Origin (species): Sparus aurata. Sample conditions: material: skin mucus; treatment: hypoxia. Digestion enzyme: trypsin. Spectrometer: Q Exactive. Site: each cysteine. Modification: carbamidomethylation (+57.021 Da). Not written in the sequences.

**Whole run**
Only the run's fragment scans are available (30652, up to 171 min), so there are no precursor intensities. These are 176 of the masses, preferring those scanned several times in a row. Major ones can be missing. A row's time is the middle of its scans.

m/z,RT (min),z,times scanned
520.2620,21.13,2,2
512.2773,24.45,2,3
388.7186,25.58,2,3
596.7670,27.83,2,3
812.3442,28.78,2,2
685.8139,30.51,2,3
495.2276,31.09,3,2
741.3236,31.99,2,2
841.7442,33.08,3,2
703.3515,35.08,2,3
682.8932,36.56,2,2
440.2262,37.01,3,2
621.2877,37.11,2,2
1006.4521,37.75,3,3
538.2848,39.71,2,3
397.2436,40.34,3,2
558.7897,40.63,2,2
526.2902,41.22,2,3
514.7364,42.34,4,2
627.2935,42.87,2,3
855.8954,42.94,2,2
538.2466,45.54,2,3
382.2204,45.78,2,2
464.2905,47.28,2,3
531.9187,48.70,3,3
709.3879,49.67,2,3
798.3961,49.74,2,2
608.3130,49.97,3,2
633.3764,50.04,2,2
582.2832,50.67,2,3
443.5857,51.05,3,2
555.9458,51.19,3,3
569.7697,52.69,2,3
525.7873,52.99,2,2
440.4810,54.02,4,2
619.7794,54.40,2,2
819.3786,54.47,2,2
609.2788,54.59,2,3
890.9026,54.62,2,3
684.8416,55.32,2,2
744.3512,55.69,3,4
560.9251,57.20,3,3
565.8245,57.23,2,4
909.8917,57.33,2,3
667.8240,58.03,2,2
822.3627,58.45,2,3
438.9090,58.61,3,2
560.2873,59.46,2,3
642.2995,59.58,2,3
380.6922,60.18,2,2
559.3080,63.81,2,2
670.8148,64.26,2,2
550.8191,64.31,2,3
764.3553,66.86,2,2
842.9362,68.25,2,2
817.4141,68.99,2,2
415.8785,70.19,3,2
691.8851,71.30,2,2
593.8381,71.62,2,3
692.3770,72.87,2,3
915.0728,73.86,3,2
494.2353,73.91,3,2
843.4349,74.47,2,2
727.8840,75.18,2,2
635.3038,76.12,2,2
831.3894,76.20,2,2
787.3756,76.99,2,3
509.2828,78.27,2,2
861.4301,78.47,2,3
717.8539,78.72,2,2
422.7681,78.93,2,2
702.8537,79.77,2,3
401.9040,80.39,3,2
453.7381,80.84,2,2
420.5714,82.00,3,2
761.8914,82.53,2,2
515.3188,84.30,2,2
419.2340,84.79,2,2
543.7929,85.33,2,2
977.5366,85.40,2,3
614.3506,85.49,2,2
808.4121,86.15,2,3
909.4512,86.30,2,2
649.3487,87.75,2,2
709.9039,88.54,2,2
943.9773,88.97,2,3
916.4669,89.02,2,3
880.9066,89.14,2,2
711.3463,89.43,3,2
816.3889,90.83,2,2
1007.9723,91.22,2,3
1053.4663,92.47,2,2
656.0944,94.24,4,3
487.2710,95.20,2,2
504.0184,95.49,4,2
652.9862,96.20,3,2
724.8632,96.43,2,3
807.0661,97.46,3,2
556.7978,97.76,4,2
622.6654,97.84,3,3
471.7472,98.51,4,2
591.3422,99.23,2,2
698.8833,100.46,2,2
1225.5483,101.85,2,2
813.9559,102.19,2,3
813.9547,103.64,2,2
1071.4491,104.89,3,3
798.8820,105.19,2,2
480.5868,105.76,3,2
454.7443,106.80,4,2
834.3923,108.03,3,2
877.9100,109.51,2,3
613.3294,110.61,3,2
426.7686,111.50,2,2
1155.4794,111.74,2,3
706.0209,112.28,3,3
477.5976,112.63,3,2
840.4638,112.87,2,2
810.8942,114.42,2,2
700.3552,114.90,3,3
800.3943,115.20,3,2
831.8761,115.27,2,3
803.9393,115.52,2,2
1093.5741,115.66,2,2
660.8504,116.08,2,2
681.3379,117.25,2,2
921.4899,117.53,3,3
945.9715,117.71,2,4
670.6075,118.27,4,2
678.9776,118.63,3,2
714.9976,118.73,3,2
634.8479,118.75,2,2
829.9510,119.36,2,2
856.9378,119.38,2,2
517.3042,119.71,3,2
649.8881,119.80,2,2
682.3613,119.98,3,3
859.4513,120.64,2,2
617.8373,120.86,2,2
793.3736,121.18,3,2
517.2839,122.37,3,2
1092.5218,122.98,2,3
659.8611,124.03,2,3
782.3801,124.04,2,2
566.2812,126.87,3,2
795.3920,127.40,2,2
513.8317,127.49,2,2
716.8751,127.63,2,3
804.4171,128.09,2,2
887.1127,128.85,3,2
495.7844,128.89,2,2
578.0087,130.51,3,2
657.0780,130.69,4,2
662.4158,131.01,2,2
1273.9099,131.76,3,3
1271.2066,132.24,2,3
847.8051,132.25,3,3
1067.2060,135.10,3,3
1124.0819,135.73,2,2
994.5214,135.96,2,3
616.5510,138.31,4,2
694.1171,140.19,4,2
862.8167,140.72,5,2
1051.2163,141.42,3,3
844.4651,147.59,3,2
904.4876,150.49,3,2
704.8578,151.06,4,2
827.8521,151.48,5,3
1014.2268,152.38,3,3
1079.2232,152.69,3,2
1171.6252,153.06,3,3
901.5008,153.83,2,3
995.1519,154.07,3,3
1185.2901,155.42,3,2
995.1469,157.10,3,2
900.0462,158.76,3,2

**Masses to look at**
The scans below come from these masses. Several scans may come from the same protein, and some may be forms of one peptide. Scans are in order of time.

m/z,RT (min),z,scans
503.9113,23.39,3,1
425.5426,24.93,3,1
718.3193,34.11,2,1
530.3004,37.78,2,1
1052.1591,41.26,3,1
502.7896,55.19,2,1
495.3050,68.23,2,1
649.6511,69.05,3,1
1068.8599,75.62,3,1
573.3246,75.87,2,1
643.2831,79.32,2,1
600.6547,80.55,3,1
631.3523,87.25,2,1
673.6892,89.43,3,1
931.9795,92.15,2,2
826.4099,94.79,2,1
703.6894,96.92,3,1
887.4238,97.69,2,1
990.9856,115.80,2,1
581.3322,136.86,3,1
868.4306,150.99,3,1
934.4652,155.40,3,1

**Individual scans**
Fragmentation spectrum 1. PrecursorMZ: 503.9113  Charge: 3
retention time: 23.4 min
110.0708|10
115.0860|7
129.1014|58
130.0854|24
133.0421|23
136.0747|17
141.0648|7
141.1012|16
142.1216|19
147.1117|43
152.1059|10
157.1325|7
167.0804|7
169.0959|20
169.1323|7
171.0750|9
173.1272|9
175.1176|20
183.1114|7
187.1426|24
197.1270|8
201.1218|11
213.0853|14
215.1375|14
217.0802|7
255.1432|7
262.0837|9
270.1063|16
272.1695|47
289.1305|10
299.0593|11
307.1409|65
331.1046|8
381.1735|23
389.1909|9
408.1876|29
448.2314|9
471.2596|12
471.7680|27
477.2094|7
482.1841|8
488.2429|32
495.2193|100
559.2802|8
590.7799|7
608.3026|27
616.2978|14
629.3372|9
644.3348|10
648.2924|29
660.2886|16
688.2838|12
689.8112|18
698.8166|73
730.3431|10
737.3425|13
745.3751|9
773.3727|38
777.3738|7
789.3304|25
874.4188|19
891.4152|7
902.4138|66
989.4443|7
Peptide: LTDRGTEEISTCK
How sure: 0.99
From: STAM binding protein b (STAMBP, A0A671U357)
Ions assigned: 129.1014 y1-18, 130.0854 y1-17, 133.0421 imm. C(cam), 147.1117 y1, 173.1272 IS-28 internal, 183.1114 IS-18 internal, 187.1426 a2, 197.1270 b2-18, 201.1218 IS internal, 215.1375 b2, 217.0802 TD internal, 262.0837 TC internal, 289.1305 y2-18, 307.1409 y2, 408.1876 y3, 477.2094 y4-18, 495.2193 y4, 590.7799 y10^2, 608.3026 y5, 644.3348 b6, 648.2924 y11^2, 689.8112 y12-18^2, 698.8166 y12^2, 737.3425 y6, 745.3751 a7, 773.3727 b7, 874.4188 a8, 902.4138 b8

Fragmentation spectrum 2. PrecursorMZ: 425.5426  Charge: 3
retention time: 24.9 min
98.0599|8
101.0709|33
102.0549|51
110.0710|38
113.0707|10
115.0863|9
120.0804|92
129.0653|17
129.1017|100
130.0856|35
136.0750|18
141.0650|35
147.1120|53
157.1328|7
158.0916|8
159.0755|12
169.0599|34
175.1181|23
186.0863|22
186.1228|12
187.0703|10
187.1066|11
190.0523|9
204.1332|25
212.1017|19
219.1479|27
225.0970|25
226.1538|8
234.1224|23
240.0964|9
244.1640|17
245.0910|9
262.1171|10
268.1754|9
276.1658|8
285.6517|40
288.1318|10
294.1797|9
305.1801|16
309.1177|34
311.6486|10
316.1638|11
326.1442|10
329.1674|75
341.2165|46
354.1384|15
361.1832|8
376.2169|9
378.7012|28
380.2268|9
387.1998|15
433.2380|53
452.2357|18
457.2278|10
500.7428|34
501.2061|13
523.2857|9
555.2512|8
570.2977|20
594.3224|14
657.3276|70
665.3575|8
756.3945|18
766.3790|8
Peptide: EGANFVSHGATGK
How sure: 0.99
From: Argininosuccinate synthase (ASS1, A0A671YST2)
Ions assigned: 101.0709 GA-28 internal, 102.0549 a1, 110.0710 imm. H, 120.0804 imm. F, 129.0653 GA internal, 129.1017 y1-18, 130.0856 y1-17, 147.1120 y1, 158.0916 AN-28 internal, 159.0755 a2, 169.0599 b2-18, 186.0863 AN internal, 186.1228 y2-18, 187.0703 b2, 187.1066 y2-17, 204.1332 y2, 225.0970 SH internal, 234.1224 NF-28 internal, 240.0964 b3-18, 262.1171 NF internal, 285.6517 y6^2, 305.1801 y3, 329.1674 y7^2, 354.1384 b4-18, 361.1832 NFV internal, 376.2169 y4, 378.7012 y8^2, 433.2380 y5, 452.2357 y9^2, 500.7428 y10-17^2, 501.2061 b5-18, 570.2977 y6, 657.3276 y7, 756.3945 y8

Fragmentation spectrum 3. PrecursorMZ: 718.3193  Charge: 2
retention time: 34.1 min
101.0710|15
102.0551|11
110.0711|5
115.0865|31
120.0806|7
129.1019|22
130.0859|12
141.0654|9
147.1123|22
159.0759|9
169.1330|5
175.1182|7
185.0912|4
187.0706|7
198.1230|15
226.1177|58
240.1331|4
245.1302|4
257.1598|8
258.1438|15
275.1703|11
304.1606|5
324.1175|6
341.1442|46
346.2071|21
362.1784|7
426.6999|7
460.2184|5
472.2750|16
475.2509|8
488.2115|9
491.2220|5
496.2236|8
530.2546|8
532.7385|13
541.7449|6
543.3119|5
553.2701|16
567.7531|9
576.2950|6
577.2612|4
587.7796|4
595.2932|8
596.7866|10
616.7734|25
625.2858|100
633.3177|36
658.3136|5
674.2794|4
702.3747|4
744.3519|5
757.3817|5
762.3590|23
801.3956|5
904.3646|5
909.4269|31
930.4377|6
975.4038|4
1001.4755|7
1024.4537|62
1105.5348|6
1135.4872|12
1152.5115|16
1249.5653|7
Peptide: ADPQDFEGTEAQK
How sure: 0.99
From: Beta-hexosaminidase (HEXB, A0A671W3X0)
Ions assigned: 101.0710 imm. Q, 102.0551 imm. E, 120.0806 imm. F, 129.1019 y1-18, 130.0859 y1-17, 147.1123 y1, 159.0759 a2, 187.0706 b2, 198.1230 PQ-28 internal, 226.1177 PQ internal, 257.1598 y2-18, 258.1438 y2-17, 275.1703 y2, 341.1442 DPQ internal, 346.2071 y3, 475.2509 y4, 488.2115 PQDF internal, 567.7531 y10-18^2, 576.2950 y5, 616.7734 y11-17^2, 625.2858 y11^2, 633.3177 y6, 674.2794 b6, 744.3519 y7-18, 762.3590 y7, 909.4269 y8, 1024.4537 y9, 1135.4872 y10-17, 1152.5115 y10, 1249.5653 y11
Probable co-eluting peptide: SRHDVQEETAAEEEAPVEK (3+), giving 472.2750 y4, 496.2236 b4, 543.3119 y5, 595.2932 b5, 801.3956 y7, 930.4377 y8, 1001.4755 y9

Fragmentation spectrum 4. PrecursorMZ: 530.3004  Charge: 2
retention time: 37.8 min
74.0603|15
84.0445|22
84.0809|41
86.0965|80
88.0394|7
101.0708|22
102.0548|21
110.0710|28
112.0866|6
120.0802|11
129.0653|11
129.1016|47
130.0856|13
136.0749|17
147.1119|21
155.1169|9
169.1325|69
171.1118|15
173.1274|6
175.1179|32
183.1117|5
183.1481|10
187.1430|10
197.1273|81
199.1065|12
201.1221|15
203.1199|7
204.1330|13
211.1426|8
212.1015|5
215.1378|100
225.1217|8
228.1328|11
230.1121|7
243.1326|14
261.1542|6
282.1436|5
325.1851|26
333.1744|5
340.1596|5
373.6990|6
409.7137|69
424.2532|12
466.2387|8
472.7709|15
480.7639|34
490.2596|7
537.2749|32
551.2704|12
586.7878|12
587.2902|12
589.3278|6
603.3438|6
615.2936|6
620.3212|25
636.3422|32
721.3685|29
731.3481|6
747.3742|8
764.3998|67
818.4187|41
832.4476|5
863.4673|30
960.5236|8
Peptide: VPVQVAYQR
How sure: 0.99
From: Epiplakin 1 (EPPK1, A0A671YTV5)
Ions assigned: 84.0445 imm. Q-17, 101.0708 imm. Q, 112.0866 imm. R-17, 136.0749 imm. Y, 169.1325 a2, 175.1179 y1, 197.1273 b2, 325.1851 PVQ internal, 424.2532 b4, 466.2387 y3, 480.7639 y8^2, 537.2749 y4, 636.3422 y5, 747.3742 y6-17, 764.3998 y6, 863.4673 y7, 960.5236 y8
Probable co-eluting peptide: EIPTSSLEGK (2+), giving 147.1119 y1, 204.1330 y2, 243.1326 b2, 333.1744 y3, 615.2936 b6, 620.3212 y6, 721.3685 y7, 818.4187 y8

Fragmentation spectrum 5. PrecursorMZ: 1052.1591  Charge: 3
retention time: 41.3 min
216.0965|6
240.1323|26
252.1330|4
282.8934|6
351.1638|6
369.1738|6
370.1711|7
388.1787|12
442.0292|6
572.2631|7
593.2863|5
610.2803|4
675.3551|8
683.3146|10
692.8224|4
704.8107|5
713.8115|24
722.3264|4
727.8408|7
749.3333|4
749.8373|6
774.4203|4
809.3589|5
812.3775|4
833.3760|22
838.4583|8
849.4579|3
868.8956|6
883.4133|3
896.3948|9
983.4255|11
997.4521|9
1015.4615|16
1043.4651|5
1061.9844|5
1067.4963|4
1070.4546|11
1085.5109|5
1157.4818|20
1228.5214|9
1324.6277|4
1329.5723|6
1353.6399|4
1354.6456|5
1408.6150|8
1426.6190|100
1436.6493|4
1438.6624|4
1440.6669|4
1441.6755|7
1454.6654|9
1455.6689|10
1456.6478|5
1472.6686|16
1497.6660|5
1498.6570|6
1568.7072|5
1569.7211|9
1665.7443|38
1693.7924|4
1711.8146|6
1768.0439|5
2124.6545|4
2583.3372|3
Peptide: unassigned

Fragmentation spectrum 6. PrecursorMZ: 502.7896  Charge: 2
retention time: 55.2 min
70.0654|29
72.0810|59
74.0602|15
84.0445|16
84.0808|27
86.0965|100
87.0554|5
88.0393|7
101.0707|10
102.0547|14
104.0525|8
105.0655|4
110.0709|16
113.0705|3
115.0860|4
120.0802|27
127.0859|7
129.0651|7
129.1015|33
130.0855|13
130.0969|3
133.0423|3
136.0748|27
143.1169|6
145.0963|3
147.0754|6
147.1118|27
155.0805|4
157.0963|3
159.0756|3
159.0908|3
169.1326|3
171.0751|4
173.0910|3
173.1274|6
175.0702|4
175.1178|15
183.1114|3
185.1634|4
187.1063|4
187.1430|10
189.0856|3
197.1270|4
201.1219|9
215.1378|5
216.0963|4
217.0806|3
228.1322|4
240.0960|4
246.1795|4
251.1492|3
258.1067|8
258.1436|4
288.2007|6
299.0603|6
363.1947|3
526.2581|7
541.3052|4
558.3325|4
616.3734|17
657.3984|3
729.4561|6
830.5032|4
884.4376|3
Peptide: SSTINTILR
How sure: 0.99
From: Large subunit GTPase 1 homolog (LSG1, A0A671Z3P3)
Ions assigned: 74.0602 imm. T, 86.0965 imm. L/I, 87.0554 imm. N, 147.0754 a2, 175.0702 b2, 175.1178 y1, 258.1067 b3-18, 288.2007 y2, 616.3734 y5, 729.4561 y6, 830.5032 y7

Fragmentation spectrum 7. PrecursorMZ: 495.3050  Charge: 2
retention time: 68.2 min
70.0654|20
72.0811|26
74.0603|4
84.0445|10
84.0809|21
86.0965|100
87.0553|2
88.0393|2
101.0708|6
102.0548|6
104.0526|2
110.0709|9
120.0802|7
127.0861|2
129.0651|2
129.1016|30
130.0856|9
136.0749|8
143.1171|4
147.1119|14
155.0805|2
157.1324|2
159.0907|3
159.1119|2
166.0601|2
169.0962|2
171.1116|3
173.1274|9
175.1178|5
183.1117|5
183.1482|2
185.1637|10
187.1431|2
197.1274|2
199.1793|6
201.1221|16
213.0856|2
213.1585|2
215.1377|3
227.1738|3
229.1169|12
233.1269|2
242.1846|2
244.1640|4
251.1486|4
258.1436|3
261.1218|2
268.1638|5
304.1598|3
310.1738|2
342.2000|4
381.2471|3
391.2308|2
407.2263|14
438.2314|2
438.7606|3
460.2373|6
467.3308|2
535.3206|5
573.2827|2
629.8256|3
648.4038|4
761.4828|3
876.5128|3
Peptide: LDLLKPYK
How sure: 0.99
From: Fucolectin tachylectin-4 pentraxin-1 domain-containing protein (A0A671XPW7)
Ions assigned: 70.0654 imm. P, 84.0809 imm. K-17, 86.0965 imm. L/I, 88.0393 imm. D, 129.1016 y1-18, 130.0856 y1-17, 136.0749 imm. Y, 147.1119 y1, 199.1793 LL-28 internal, 201.1221 a2, 227.1738 LL internal, 229.1169 b2, 233.1269 PY-28 internal, 242.1846 LK internal, 261.1218 PY internal, 268.1638 y4^2, 310.1738 y2, 342.2000 b3, 381.2471 y6^2, 407.2263 y3, 438.7606 y7^2, 535.3206 y4, 648.4038 y5, 761.4828 y6, 876.5128 y7

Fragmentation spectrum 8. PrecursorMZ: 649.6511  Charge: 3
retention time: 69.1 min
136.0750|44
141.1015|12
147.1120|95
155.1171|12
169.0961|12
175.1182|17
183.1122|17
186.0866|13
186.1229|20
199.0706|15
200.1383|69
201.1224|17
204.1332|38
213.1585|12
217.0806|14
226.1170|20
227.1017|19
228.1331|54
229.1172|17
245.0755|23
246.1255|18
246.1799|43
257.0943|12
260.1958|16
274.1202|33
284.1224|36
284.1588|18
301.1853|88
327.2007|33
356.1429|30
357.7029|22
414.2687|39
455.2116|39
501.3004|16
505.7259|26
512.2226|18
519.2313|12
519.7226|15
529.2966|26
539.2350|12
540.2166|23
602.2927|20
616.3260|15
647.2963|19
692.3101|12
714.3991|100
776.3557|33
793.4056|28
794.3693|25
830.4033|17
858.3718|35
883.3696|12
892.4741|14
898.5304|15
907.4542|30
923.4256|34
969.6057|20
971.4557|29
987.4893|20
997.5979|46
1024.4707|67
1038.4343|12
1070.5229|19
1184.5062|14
Peptide: QGAYHPYTHVYTPADVK
How sure: 0.90
From: Beta-hexosaminidase (HEXB, A0A671W3X0)
Ions assigned: 136.0750 imm. Y, 147.1120 y1, 186.0866 b2, 246.1799 y2, 519.2313 b9-18^2, 519.7226 b9-17^2, 529.2966 y5, 539.2350 b5-18, 540.2166 b5-17, 793.4056 y7, 892.4741 y8, 1038.4343 b9-17

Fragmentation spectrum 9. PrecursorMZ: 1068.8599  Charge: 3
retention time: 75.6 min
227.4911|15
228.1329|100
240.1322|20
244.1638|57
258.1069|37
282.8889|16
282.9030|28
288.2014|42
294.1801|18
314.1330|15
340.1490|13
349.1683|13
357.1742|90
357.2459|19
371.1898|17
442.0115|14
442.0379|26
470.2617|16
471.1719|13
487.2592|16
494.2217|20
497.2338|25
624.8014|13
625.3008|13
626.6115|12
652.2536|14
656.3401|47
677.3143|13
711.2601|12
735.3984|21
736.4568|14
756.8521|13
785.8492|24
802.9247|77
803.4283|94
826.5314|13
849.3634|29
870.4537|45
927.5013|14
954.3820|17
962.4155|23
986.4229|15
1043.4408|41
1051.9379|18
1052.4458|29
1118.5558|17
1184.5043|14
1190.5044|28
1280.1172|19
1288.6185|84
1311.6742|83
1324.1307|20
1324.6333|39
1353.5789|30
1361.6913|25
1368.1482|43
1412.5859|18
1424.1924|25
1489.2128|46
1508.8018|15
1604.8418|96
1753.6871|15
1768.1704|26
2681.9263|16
Peptide: not identified

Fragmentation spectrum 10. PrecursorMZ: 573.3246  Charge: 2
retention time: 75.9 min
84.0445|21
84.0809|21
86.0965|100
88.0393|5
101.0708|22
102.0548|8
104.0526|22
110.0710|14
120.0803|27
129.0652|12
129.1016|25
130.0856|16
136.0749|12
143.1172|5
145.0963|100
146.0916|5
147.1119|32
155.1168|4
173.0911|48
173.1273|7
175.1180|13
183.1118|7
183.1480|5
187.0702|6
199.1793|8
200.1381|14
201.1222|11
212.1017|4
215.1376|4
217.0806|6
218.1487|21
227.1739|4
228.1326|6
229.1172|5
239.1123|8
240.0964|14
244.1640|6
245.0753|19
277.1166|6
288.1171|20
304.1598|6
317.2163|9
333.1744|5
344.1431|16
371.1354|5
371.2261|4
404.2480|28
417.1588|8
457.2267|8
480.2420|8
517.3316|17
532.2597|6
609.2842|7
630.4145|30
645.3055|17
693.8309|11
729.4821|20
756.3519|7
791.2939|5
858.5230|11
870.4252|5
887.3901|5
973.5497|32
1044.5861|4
Peptide: TADEVLISGIK
How sure: 0.99
From: Sorting nexin (SNX5, A0A671YVH5)
Ions assigned: 84.0445 imm. E-18, 84.0809 imm. K-17, 86.0965 imm. L/I, 88.0393 imm. D, 102.0548 imm. E, 129.1016 y1-18, 130.0856 y1-17, 145.0963 a2, 147.1119 y1, 173.0911 b2, 173.1273 IS-28 internal, 183.1118 IS-18 internal, 187.0702 AD internal, 199.1793 LI-28 internal, 201.1222 IS internal, 217.0806 DE-28 internal, 227.1739 LI internal, 229.1172 EV internal, 245.0753 DE internal, 288.1171 b3, 317.2163 y3, 344.1431 DEV internal, 371.2261 LISG internal, 404.2480 y4, 417.1588 b4, 457.2267 DEVL internal, 517.3316 y5, 630.4145 y6, 729.4821 y7, 858.5230 y8, 973.5497 y9, 1044.5861 y10
Probable co-eluting peptide: QQMFEFDAK (2+), giving 218.1487 y2, 333.1744 y3, 480.2420 y4, 609.2842 y5, 756.3519 y6, 887.3901 y7

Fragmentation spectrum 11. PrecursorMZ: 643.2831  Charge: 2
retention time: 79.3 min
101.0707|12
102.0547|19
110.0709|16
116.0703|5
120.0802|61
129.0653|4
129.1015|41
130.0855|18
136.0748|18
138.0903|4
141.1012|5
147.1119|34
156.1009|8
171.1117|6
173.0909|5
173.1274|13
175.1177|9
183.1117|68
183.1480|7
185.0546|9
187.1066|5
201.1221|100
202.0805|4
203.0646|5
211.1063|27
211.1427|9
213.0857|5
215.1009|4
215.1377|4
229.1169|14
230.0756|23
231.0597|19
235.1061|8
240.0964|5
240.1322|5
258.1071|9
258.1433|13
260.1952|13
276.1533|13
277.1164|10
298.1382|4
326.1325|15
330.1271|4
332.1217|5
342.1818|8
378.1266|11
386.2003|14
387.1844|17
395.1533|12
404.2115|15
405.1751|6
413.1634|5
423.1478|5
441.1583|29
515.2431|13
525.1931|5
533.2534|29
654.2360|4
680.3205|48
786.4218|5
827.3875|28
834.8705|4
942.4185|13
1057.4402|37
Peptide: EVDDFFEQEK
How sure: 0.99
From: Sorting nexin (SNX5, A0A671YVH5)
Ions assigned: 101.0707 imm. Q, 102.0547 a1, 120.0802 imm. F, 129.1015 y1-18, 130.0855 y1-17, 147.1119 y1, 187.1066 VD-28 internal, 201.1221 a2, 203.0646 DD-28 internal, 211.1063 b2-18, 215.1009 VD internal, 229.1169 b2, 231.0597 DD internal, 240.0964 EQ-18 internal, 258.1071 EQ internal, 258.1433 y2-18, 276.1533 y2, 277.1164 FE internal, 326.1325 b3-18, 330.1271 VDD internal, 378.1266 DDF internal, 386.2003 y3-18, 387.1844 y3-17, 404.2115 y3, 405.1751 FEQ internal, 441.1583 b4-18, 515.2431 y4-18, 525.1931 DDFF internal, 533.2534 y4, 680.3205 y5, 827.3875 y6, 942.4185 y7, 1057.4402 y8

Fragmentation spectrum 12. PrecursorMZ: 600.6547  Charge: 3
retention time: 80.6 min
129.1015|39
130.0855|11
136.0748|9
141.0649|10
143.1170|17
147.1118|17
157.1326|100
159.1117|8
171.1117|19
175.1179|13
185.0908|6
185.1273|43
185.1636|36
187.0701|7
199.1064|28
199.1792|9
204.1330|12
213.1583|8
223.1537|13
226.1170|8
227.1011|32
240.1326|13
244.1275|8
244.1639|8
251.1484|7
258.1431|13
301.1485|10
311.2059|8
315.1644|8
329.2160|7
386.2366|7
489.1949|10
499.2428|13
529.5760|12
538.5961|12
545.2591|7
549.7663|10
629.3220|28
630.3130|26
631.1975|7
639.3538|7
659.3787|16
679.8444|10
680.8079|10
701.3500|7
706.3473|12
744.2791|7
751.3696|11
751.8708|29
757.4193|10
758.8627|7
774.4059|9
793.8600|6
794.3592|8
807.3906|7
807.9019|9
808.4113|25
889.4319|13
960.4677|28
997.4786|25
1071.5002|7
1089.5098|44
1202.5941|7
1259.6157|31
Peptide: AILGSVGIEADDERLNK
How sure: 0.99
From: Large ribosomal subunit protein P2 (RPLP2, A0A671YV01)
Ions assigned: 129.1015 y1-18, 130.0855 y1-17, 143.1170 LG-28 internal, 147.1118 y1, 157.1326 a2, 171.1117 LG internal, 185.1273 b2, 187.0701 AD internal, 240.1326 LGS-18 internal, 244.1275 y2-17, 258.1431 LGS internal, 301.1485 GSVG internal, 545.2591 y9^2, 630.3130 y11^2, 659.3787 y5, 679.8444 y12^2, 751.8708 y14^2, 774.4059 y6, 808.4113 y15^2, 889.4319 y7, 960.4677 y8, 1071.5002 y9-18, 1089.5098 y9, 1202.5941 y10, 1259.6157 y11

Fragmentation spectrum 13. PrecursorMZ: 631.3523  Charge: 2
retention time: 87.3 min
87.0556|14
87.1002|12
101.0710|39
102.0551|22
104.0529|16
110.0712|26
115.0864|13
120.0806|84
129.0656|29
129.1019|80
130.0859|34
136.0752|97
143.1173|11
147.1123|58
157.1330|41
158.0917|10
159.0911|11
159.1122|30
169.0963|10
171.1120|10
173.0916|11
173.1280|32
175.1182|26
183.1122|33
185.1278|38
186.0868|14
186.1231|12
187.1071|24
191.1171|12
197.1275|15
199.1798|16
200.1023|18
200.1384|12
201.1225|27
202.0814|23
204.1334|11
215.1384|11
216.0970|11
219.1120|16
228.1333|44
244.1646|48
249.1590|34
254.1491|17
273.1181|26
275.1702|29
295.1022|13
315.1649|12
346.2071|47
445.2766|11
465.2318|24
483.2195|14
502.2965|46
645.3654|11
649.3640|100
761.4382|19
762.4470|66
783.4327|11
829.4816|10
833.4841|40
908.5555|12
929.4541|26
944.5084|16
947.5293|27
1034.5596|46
Peptide: GAVSNAIFGVAGAK
How sure: 0.90
From: a variant or close relative of Poly [ADP-ribose] polymerase (parp14rs1, A0A671VZ19)
Ions assigned: 87.0556 imm. N, 101.0710 a2, 120.0806 imm. F, 129.0656 b2, 129.1019 y1-18, 130.0859 y1-17, 143.1173 AV-28 internal, 147.1123 y1, 157.1330 AI-28 internal, 158.0917 NA-28 internal, 159.1122 VS-28 internal, 169.0963 VS-18 internal, 171.1120 AV internal, 185.1278 AI internal, 186.0868 NA internal, 187.1071 VS internal, 200.1023 AGA internal, 200.1384 a3, 201.1225 y2-17, 202.0814 SN internal, 228.1333 b3, 273.1181 SNA internal, 275.1702 y3, 315.1649 b4, 346.2071 y4, 445.2766 y5, 483.2195 b6-17, 502.2965 y6, 649.3640 y7, 762.4470 y8, 833.4841 y9, 947.5293 y10, 1034.5596 y11

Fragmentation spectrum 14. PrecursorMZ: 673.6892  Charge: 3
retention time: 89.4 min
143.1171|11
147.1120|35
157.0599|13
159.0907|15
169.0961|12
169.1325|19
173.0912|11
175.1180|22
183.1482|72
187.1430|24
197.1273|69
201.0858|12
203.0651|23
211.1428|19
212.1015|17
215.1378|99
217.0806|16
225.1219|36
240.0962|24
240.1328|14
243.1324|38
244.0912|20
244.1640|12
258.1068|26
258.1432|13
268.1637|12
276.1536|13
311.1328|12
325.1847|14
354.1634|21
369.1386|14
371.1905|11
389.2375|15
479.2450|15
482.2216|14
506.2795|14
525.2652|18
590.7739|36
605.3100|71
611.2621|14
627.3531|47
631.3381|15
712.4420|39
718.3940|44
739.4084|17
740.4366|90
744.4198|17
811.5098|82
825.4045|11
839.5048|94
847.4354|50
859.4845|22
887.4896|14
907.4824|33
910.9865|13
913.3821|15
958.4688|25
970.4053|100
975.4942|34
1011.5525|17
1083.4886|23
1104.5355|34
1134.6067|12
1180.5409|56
Peptide: RVLSGGGLVPIGGSEDTGGYK
How sure: 0.90
From: Uncharacterized oxidoreductase YjmC-like (LOC115587339, A0A671UD72)
Ions assigned: 147.1120 y1, 240.1328 LSG-18 internal, 258.1432 LSG internal, 268.1637 PIG internal, 325.1847 PIGG internal, 525.2652 y5, 590.7739 y12^2, 627.3531 b7, 712.4420 a8, 740.4366 b8, 811.5098 a9, 839.5048 b9, 913.3821 y9, 970.4053 y10, 1083.4886 y11, 1180.5409 y12
Probable co-eluting peptide: QLEQEISELEK (2+), giving 276.1536 y2, 371.1905 b3, 389.2375 y3, 605.3100 y5, 718.3940 y6, 847.4354 y7, 975.4942 y8, 1104.5355 y9

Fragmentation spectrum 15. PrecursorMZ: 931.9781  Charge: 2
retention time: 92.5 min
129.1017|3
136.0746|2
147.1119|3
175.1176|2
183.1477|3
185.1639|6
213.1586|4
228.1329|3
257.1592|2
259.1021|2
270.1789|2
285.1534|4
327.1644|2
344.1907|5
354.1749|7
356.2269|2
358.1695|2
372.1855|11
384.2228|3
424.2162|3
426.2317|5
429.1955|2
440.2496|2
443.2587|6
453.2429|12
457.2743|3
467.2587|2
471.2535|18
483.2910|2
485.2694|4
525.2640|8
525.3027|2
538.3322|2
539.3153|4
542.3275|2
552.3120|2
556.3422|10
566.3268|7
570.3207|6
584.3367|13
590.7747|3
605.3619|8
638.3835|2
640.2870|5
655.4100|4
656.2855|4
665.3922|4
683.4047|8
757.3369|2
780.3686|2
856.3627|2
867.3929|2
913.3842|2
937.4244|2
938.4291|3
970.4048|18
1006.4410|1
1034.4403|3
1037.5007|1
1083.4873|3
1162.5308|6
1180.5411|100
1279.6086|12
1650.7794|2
Relative to scan 14, this peptide measures about 156.10 Da lighter. The peaks in common include that scan's y1, y5, y9, y10, y11, y12 and y12^2. Shifted by that mass: that scan's b7 to 471.2535 (b6 here), b8 to 584.3367 (b7 here), b9 to 683.4047 (b8 here).
Peptide: VLSGGGLVPIGGSEDTGGYK
How sure: 0.99
From: Uncharacterized oxidoreductase YjmC-like (LOC115587339, A0A671UD72)
Ions assigned: 129.1017 y1-18, 136.0746 imm. Y, 147.1119 y1, 185.1639 a2, 213.1586 b2, 228.1329 GGL internal, 259.1021 SGGG internal, 270.1789 GLV internal, 285.1534 GGGL internal, 424.2162 y4, 443.2587 a6, 453.2429 b6-18, 471.2535 b6, 525.2640 y5, 556.3422 a7, 566.3268 b7-18, 584.3367 b7, 590.7747 y12^2, 640.2870 y6, 655.4100 a8, 665.3922 b8-18, 683.4047 b8, 856.3627 y8, 913.3842 y9, 970.4048 y10, 1083.4873 y11, 1162.5308 y12-18, 1180.5411 y12, 1279.6086 y13, 1650.7794 y18

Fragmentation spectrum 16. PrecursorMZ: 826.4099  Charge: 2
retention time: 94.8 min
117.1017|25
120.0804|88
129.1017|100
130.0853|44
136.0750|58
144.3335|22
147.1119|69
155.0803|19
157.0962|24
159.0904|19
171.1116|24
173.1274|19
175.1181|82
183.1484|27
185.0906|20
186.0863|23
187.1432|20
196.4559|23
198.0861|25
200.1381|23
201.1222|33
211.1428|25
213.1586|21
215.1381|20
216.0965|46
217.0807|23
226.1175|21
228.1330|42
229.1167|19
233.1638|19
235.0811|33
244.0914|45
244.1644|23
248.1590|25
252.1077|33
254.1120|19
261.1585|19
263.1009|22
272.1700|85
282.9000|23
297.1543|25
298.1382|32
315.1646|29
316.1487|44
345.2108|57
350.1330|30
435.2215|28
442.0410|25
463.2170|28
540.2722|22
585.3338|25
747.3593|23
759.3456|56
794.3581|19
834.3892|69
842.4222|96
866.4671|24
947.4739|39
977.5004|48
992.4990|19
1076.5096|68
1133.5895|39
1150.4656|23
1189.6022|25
Peptide: LSDFLELSNQSAAEK
How sure: 0.99
From: RING-type E3 ubiquitin transferase (ttc3, A0A671ULK9)
Ions assigned: 120.0804 imm. F, 129.1017 y1-18, 130.0853 y1-17, 147.1119 y1, 173.1274 a2, 201.1222 b2, 297.1543 LSN-18 internal, 298.1382 b3-18, 315.1646 LSN internal, 316.1487 b3, 350.1330 SDF internal, 435.2215 a4, 463.2170 b4, 747.3593 y7, 834.3892 y8, 947.4739 y9, 1076.5096 y10, 1189.6022 y11

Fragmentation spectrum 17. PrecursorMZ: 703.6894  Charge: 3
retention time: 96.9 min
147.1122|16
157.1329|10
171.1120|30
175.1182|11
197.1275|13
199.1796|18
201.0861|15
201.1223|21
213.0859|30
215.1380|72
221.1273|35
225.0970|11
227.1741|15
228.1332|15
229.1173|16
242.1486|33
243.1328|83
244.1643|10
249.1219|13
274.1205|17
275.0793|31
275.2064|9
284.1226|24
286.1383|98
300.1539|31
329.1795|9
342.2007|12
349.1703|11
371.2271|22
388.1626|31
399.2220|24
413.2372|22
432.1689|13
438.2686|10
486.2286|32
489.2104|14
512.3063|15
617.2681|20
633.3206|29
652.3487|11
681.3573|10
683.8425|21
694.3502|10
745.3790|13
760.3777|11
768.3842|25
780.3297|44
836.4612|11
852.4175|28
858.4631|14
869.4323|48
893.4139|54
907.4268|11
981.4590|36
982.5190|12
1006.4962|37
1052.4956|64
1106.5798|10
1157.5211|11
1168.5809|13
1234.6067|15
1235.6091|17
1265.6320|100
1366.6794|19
Peptide: LEICNLTPDALTSNEYKK
How sure: 0.99
From: Calpain-2 catalytic subunit (LOC115597147, A0A671YMV5)
Ions assigned: 147.1122 y1, 215.1380 a2, 243.1328 b2, 275.2064 y2, 284.1226 PDA internal, 300.1539 DAL internal, 329.1795 NLT internal, 388.1626 ICN internal, 432.1689 TSNE internal, 438.2686 y3, 489.2104 CNLT internal, 633.3206 y11^2, 681.3573 y5, 683.8425 y12^2, 768.3842 y6, 869.4323 y7, 982.5190 y8, 1168.5809 y10, 1265.6320 y11, 1366.6794 y12
Probable co-eluting peptide: VADLLLYMHSKD (2+), giving 171.1120 b2, 286.1383 b3, 349.1703 y3, 399.2220 b4, 486.2286 y4, 512.3063 b5, 617.2681 y5, 780.3297 y6, 893.4139 y7, 1006.4962 y8, 1234.6067 y10

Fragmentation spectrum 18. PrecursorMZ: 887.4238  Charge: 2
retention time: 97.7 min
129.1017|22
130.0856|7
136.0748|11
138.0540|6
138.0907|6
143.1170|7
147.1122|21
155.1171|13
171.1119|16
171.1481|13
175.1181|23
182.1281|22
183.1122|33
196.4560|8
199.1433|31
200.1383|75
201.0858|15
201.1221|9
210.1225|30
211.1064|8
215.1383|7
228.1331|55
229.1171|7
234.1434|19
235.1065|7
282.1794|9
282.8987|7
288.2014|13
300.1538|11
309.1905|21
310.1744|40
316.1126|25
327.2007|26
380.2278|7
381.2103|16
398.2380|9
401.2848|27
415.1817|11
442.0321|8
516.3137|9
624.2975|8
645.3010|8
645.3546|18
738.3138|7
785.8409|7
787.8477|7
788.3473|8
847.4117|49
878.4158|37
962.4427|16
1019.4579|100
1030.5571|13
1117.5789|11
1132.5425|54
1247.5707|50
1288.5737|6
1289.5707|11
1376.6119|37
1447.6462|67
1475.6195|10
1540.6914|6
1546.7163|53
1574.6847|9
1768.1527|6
Peptide: QVVAEDLGDSDEDLLR
How sure: 0.90
From: Poly [ADP-ribose] polymerase (parp14rs1, A0A671VZ19)
Ions assigned: 143.1170 VA-28 internal, 171.1119 VA internal, 171.1481 VV-28 internal, 175.1181 y1, 199.1433 VV internal, 200.1383 a2, 201.0858 AE internal, 201.1221 DL-28 internal, 210.1225 b2-18, 211.1064 b2-17, 228.1331 b2, 229.1171 DL internal, 288.2014 y2, 300.1538 VAE internal, 309.1905 b3-18, 310.1744 b3-17, 316.1126 AED internal, 327.2007 b3, 380.2278 b4-18, 381.2103 b4-17, 398.2380 b4, 401.2848 y3, 415.1817 VAED internal, 516.3137 y4, 645.3546 y5, 847.4117 y7, 878.4158 prec-18^2, 962.4427 y8, 1019.4579 y9, 1132.5425 y10, 1247.5707 y11, 1376.6119 y12, 1447.6462 y13, 1546.7163 y14

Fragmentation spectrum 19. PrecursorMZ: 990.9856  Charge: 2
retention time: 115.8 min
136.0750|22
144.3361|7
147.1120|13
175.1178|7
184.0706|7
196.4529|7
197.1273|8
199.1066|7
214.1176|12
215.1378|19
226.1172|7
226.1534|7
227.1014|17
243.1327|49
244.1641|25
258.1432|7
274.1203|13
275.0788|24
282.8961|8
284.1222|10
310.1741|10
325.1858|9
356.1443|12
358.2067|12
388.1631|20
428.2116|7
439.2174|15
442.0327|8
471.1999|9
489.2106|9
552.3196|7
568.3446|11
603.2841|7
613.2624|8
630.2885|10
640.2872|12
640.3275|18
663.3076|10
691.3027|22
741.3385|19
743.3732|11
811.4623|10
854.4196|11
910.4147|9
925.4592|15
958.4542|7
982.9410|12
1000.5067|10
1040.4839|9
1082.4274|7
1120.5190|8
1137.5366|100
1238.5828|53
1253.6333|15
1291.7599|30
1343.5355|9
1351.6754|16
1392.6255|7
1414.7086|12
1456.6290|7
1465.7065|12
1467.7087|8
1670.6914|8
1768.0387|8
Compared with scan 17, this peptide measures about 128.09 Da lighter. Shared peaks include scan 17's b2 and y1. Shifted by that mass: that scan's y3 to 310.1741 (y2 here), y6 to 640.2872 (y5 here), y7 to 741.3385 (y6 here), y8 to 854.4196 (y7 here), y10 to 1040.4839 (y9 here).
Peptide: LEICNLTPDALTSNEYK
How sure: 0.99
From: Calpain-2 catalytic subunit (LOC115597147, A0A671YMV5)
Ions assigned: 136.0750 imm. Y, 147.1120 y1, 199.1066 TP internal, 215.1378 a2, 243.1327 b2, 274.1203 IC internal, 275.0788 CN internal, 284.1222 PDA internal, 310.1741 y2, 388.1631 ICN internal, 439.2174 y3, 489.2106 CNLT internal, 613.2624 b5-17, 630.2885 b5, 640.2872 y5, 741.3385 y6, 743.3732 b6, 854.4196 y7, 925.4592 y8, 1040.4839 y9, 1120.5190 y10-17, 1137.5366 y10, 1238.5828 y11, 1351.6754 y12, 1465.7065 y13

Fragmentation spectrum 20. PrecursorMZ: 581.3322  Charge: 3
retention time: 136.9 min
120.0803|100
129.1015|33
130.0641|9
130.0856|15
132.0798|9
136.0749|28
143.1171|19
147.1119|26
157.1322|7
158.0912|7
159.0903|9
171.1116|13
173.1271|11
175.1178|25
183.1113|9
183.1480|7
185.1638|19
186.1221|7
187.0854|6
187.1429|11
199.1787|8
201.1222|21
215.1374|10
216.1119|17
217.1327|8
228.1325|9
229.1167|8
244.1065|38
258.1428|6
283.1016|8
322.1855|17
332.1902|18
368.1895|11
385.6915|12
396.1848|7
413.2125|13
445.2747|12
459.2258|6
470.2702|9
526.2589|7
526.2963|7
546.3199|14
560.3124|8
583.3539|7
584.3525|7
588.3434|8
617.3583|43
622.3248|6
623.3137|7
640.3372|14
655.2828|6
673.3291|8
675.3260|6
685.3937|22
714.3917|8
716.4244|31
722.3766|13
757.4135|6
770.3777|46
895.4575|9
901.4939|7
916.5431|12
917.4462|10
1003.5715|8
Peptide: QGNIINVSSLVATIGQK
How sure: 0.99
From: 17-beta-hydroxysteroid dehydrogenase 14 (HSD17B14, A0A671X6V8)
Ions assigned: 129.1015 y1-18, 130.0856 y1-17, 147.1119 y1, 158.0912 a2, 258.1428 y2-17, 283.1016 b3-17, 332.1902 y3, 396.1848 b4-17, 413.2125 b4, 445.2747 y4, 526.2963 b5, 546.3199 y5, 617.3583 y6, 622.3248 b6-18, 623.3137 b6-17, 640.3372 b6, 716.4244 y7, 722.3766 b7-17, 895.4575 b9-18, 916.5431 y9, 1003.5715 y10

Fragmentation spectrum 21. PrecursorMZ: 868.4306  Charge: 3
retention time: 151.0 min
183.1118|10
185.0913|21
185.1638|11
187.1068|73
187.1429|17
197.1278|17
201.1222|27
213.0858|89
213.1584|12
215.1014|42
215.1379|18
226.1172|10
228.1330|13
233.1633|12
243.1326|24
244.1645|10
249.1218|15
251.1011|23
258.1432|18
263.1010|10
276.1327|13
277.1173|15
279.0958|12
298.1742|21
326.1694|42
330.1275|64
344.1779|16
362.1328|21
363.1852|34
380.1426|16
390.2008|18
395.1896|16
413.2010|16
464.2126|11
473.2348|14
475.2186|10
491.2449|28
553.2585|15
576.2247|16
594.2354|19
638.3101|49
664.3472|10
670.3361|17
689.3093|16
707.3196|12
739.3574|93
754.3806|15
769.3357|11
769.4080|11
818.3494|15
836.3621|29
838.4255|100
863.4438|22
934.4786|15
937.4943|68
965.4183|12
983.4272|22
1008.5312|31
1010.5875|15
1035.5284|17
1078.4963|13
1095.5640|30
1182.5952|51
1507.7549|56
Peptide: DVDYTLEFIPDISSAVVTFQSEK
How sure: 0.99
From: Poly [ADP-ribose] polymerase (parp14rs1, A0A671VZ19)
Ions assigned: 183.1118 IS-18 internal, 185.0913 PD-28 internal, 187.1068 a2, 187.1429 TL-28 internal, 197.1278 TL-18 internal, 201.1222 IS internal, 213.0858 PD internal, 215.1014 b2, 215.1379 TL internal, 243.1326 LE internal, 249.1218 TF internal, 251.1011 DY-28 internal, 258.1432 y2-18, 276.1327 FQ internal, 277.1173 EF internal, 279.0958 DY internal, 326.1694 IPD internal, 330.1275 b3, 344.1779 TLE internal, 362.1328 DYT-18 internal, 363.1852 y3, 380.1426 DYT internal, 390.2008 LEF internal, 413.2010 PDIS internal, 464.2126 TFQS internal, 473.2348 y4-18, 491.2449 y4, 576.2247 b5-18, 594.2354 b5, 638.3101 y5, 689.3093 b6-18, 707.3196 b6, 739.3574 y6, 754.3806 y14^2, 818.3494 b7-18, 836.3621 b7, 838.4255 y7, 937.4943 y8, 965.4183 b8-18, 983.4272 b8, 1008.5312 y9, 1078.4963 b9-18, 1095.5640 y10, 1182.5952 y11, 1507.7549 y14

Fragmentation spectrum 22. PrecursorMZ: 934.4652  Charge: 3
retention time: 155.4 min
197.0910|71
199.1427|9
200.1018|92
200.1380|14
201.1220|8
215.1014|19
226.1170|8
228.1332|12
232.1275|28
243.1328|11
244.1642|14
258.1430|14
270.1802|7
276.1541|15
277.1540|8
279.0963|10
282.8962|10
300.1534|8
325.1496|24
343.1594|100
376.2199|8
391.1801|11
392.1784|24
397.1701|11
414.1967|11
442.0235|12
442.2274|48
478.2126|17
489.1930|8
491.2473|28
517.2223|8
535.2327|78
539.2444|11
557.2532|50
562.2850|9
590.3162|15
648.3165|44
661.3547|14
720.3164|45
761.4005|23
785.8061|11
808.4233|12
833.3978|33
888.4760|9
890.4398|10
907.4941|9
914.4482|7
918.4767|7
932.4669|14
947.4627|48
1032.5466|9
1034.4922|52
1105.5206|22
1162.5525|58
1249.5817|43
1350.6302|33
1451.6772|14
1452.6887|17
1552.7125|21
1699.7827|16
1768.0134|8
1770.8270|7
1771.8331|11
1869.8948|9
Peptide: (ac)-TAQVDYLVVAFTTTSGASGELLGSDEK
How sure: 0.99
From: Epithelial splicing regulatory protein 1 (ESRP1, A0A671UHN3)
Ions assigned: 197.0910 b2-18, 199.1427 VV internal, 200.1018 AQ internal, 200.1380 QV-28 internal, 215.1014 b2, 228.1332 QV internal, 243.1328 EL internal, 258.1430 y2-18, 270.1802 VVA internal, 276.1541 y2, 277.1540 YL internal, 279.0963 DY internal, 300.1534 GEL internal, 325.1496 b3-18, 343.1594 b3, 376.2199 YLV internal, 391.1801 y3, 392.1784 DYL internal, 414.1967 AQVD internal, 442.2274 b4, 478.2126 y4, 491.2473 VDYL internal, 517.2223 y5-18, 535.2327 y5, 539.2444 b5-18, 557.2532 b5, 648.3165 y6, 720.3164 b6, 761.4005 y7, 833.3978 b7, 890.4398 y8, 914.4482 b8-18, 932.4669 b8, 947.4627 y9, 1034.4922 y10, 1105.5206 y11, 1162.5525 y12, 1249.5817 y13, 1350.6302 y14, 1451.6772 y15, 1452.6887 y15+i, 1552.7125 y16, 1699.7827 y17, 1770.8270 y18, 1771.8331 y18+i, 1869.8948 y19

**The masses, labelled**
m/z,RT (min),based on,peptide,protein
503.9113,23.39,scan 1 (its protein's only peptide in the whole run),LTDRGTEEISTCK,STAMBP (rests on one peptide)
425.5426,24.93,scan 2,EGANFVSHGATGK,ASS1
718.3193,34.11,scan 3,ADPQDFEGTEAQK,HEXB
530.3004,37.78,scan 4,VPVQVAYQR,EPPK1
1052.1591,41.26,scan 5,unlabelled,-
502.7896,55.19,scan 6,SSTINTILR,LSG1
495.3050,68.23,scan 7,LDLLKPYK,Fucolectin tachylectin-4 pentraxin-1 domain-containing protein (A0A671XPW7)
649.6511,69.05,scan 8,QGAYHPYTHVYTPADVK,HEXB
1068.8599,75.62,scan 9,unlabelled,-
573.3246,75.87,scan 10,TADEVLISGIK,SNX5
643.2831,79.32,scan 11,EVDDFFEQEK,SNX5
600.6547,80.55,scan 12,AILGSVGIEADDERLNK,RPLP2
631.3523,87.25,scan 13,GAVSNAIFGVAGAK,a variant or close relative of parp14rs1
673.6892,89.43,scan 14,RVLSGGGLVPIGGSEDTGGYK,Uncharacterized oxidoreductase YjmC-like (A0A671UD72)
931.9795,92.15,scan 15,VLSGGGLVPIGGSEDTGGYK,Uncharacterized oxidoreductase YjmC-like (A0A671UD72)
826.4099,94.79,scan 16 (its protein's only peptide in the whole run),LSDFLELSNQSAAEK,ttc3 (rests on one peptide)
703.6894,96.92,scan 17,LEICNLTPDALTSNEYKK,Calpain-2 catalytic subunit (A0A671YMV5)
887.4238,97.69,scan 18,QVVAEDLGDSDEDLLR,parp14rs1
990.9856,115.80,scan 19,LEICNLTPDALTSNEYK,Calpain-2 catalytic subunit (A0A671YMV5)
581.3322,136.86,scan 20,QGNIINVSSLVATIGQK,HSD17B14
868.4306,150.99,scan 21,DVDYTLEFIPDISSAVVTFQSEK,parp14rs1
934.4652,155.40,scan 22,(ac)-TAQVDYLVVAFTTTSGASGELLGSDEK,ESRP1

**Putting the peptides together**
- Scans 3 and 8: 2 peptides of Beta-hexosaminidase (HEXB, A0A671W3X0). These scans cover residues 252-268 and 464-476 of its 556 residues.
- Scans 10 and 11: 2 peptides of Sorting nexin (SNX5, A0A671YVH5). These scans cover residues 188-208 of its 399 residues.
- Scans 13, 18 and 21: 3 peptides of Poly [ADP-ribose] polymerase (parp14rs1, A0A671VZ19) or of its close relatives.
- Scans 14 and 15: 2 peptides of Uncharacterized oxidoreductase YjmC-like (LOC115587339, A0A671UD72). These scans cover residues 216-236 of its 362 residues.
- Scans 17 and 19: 2 peptides of Calpain-2 catalytic subunit (LOC115597147, A0A671YMV5). These scans cover residues 338-355 of its 700 residues.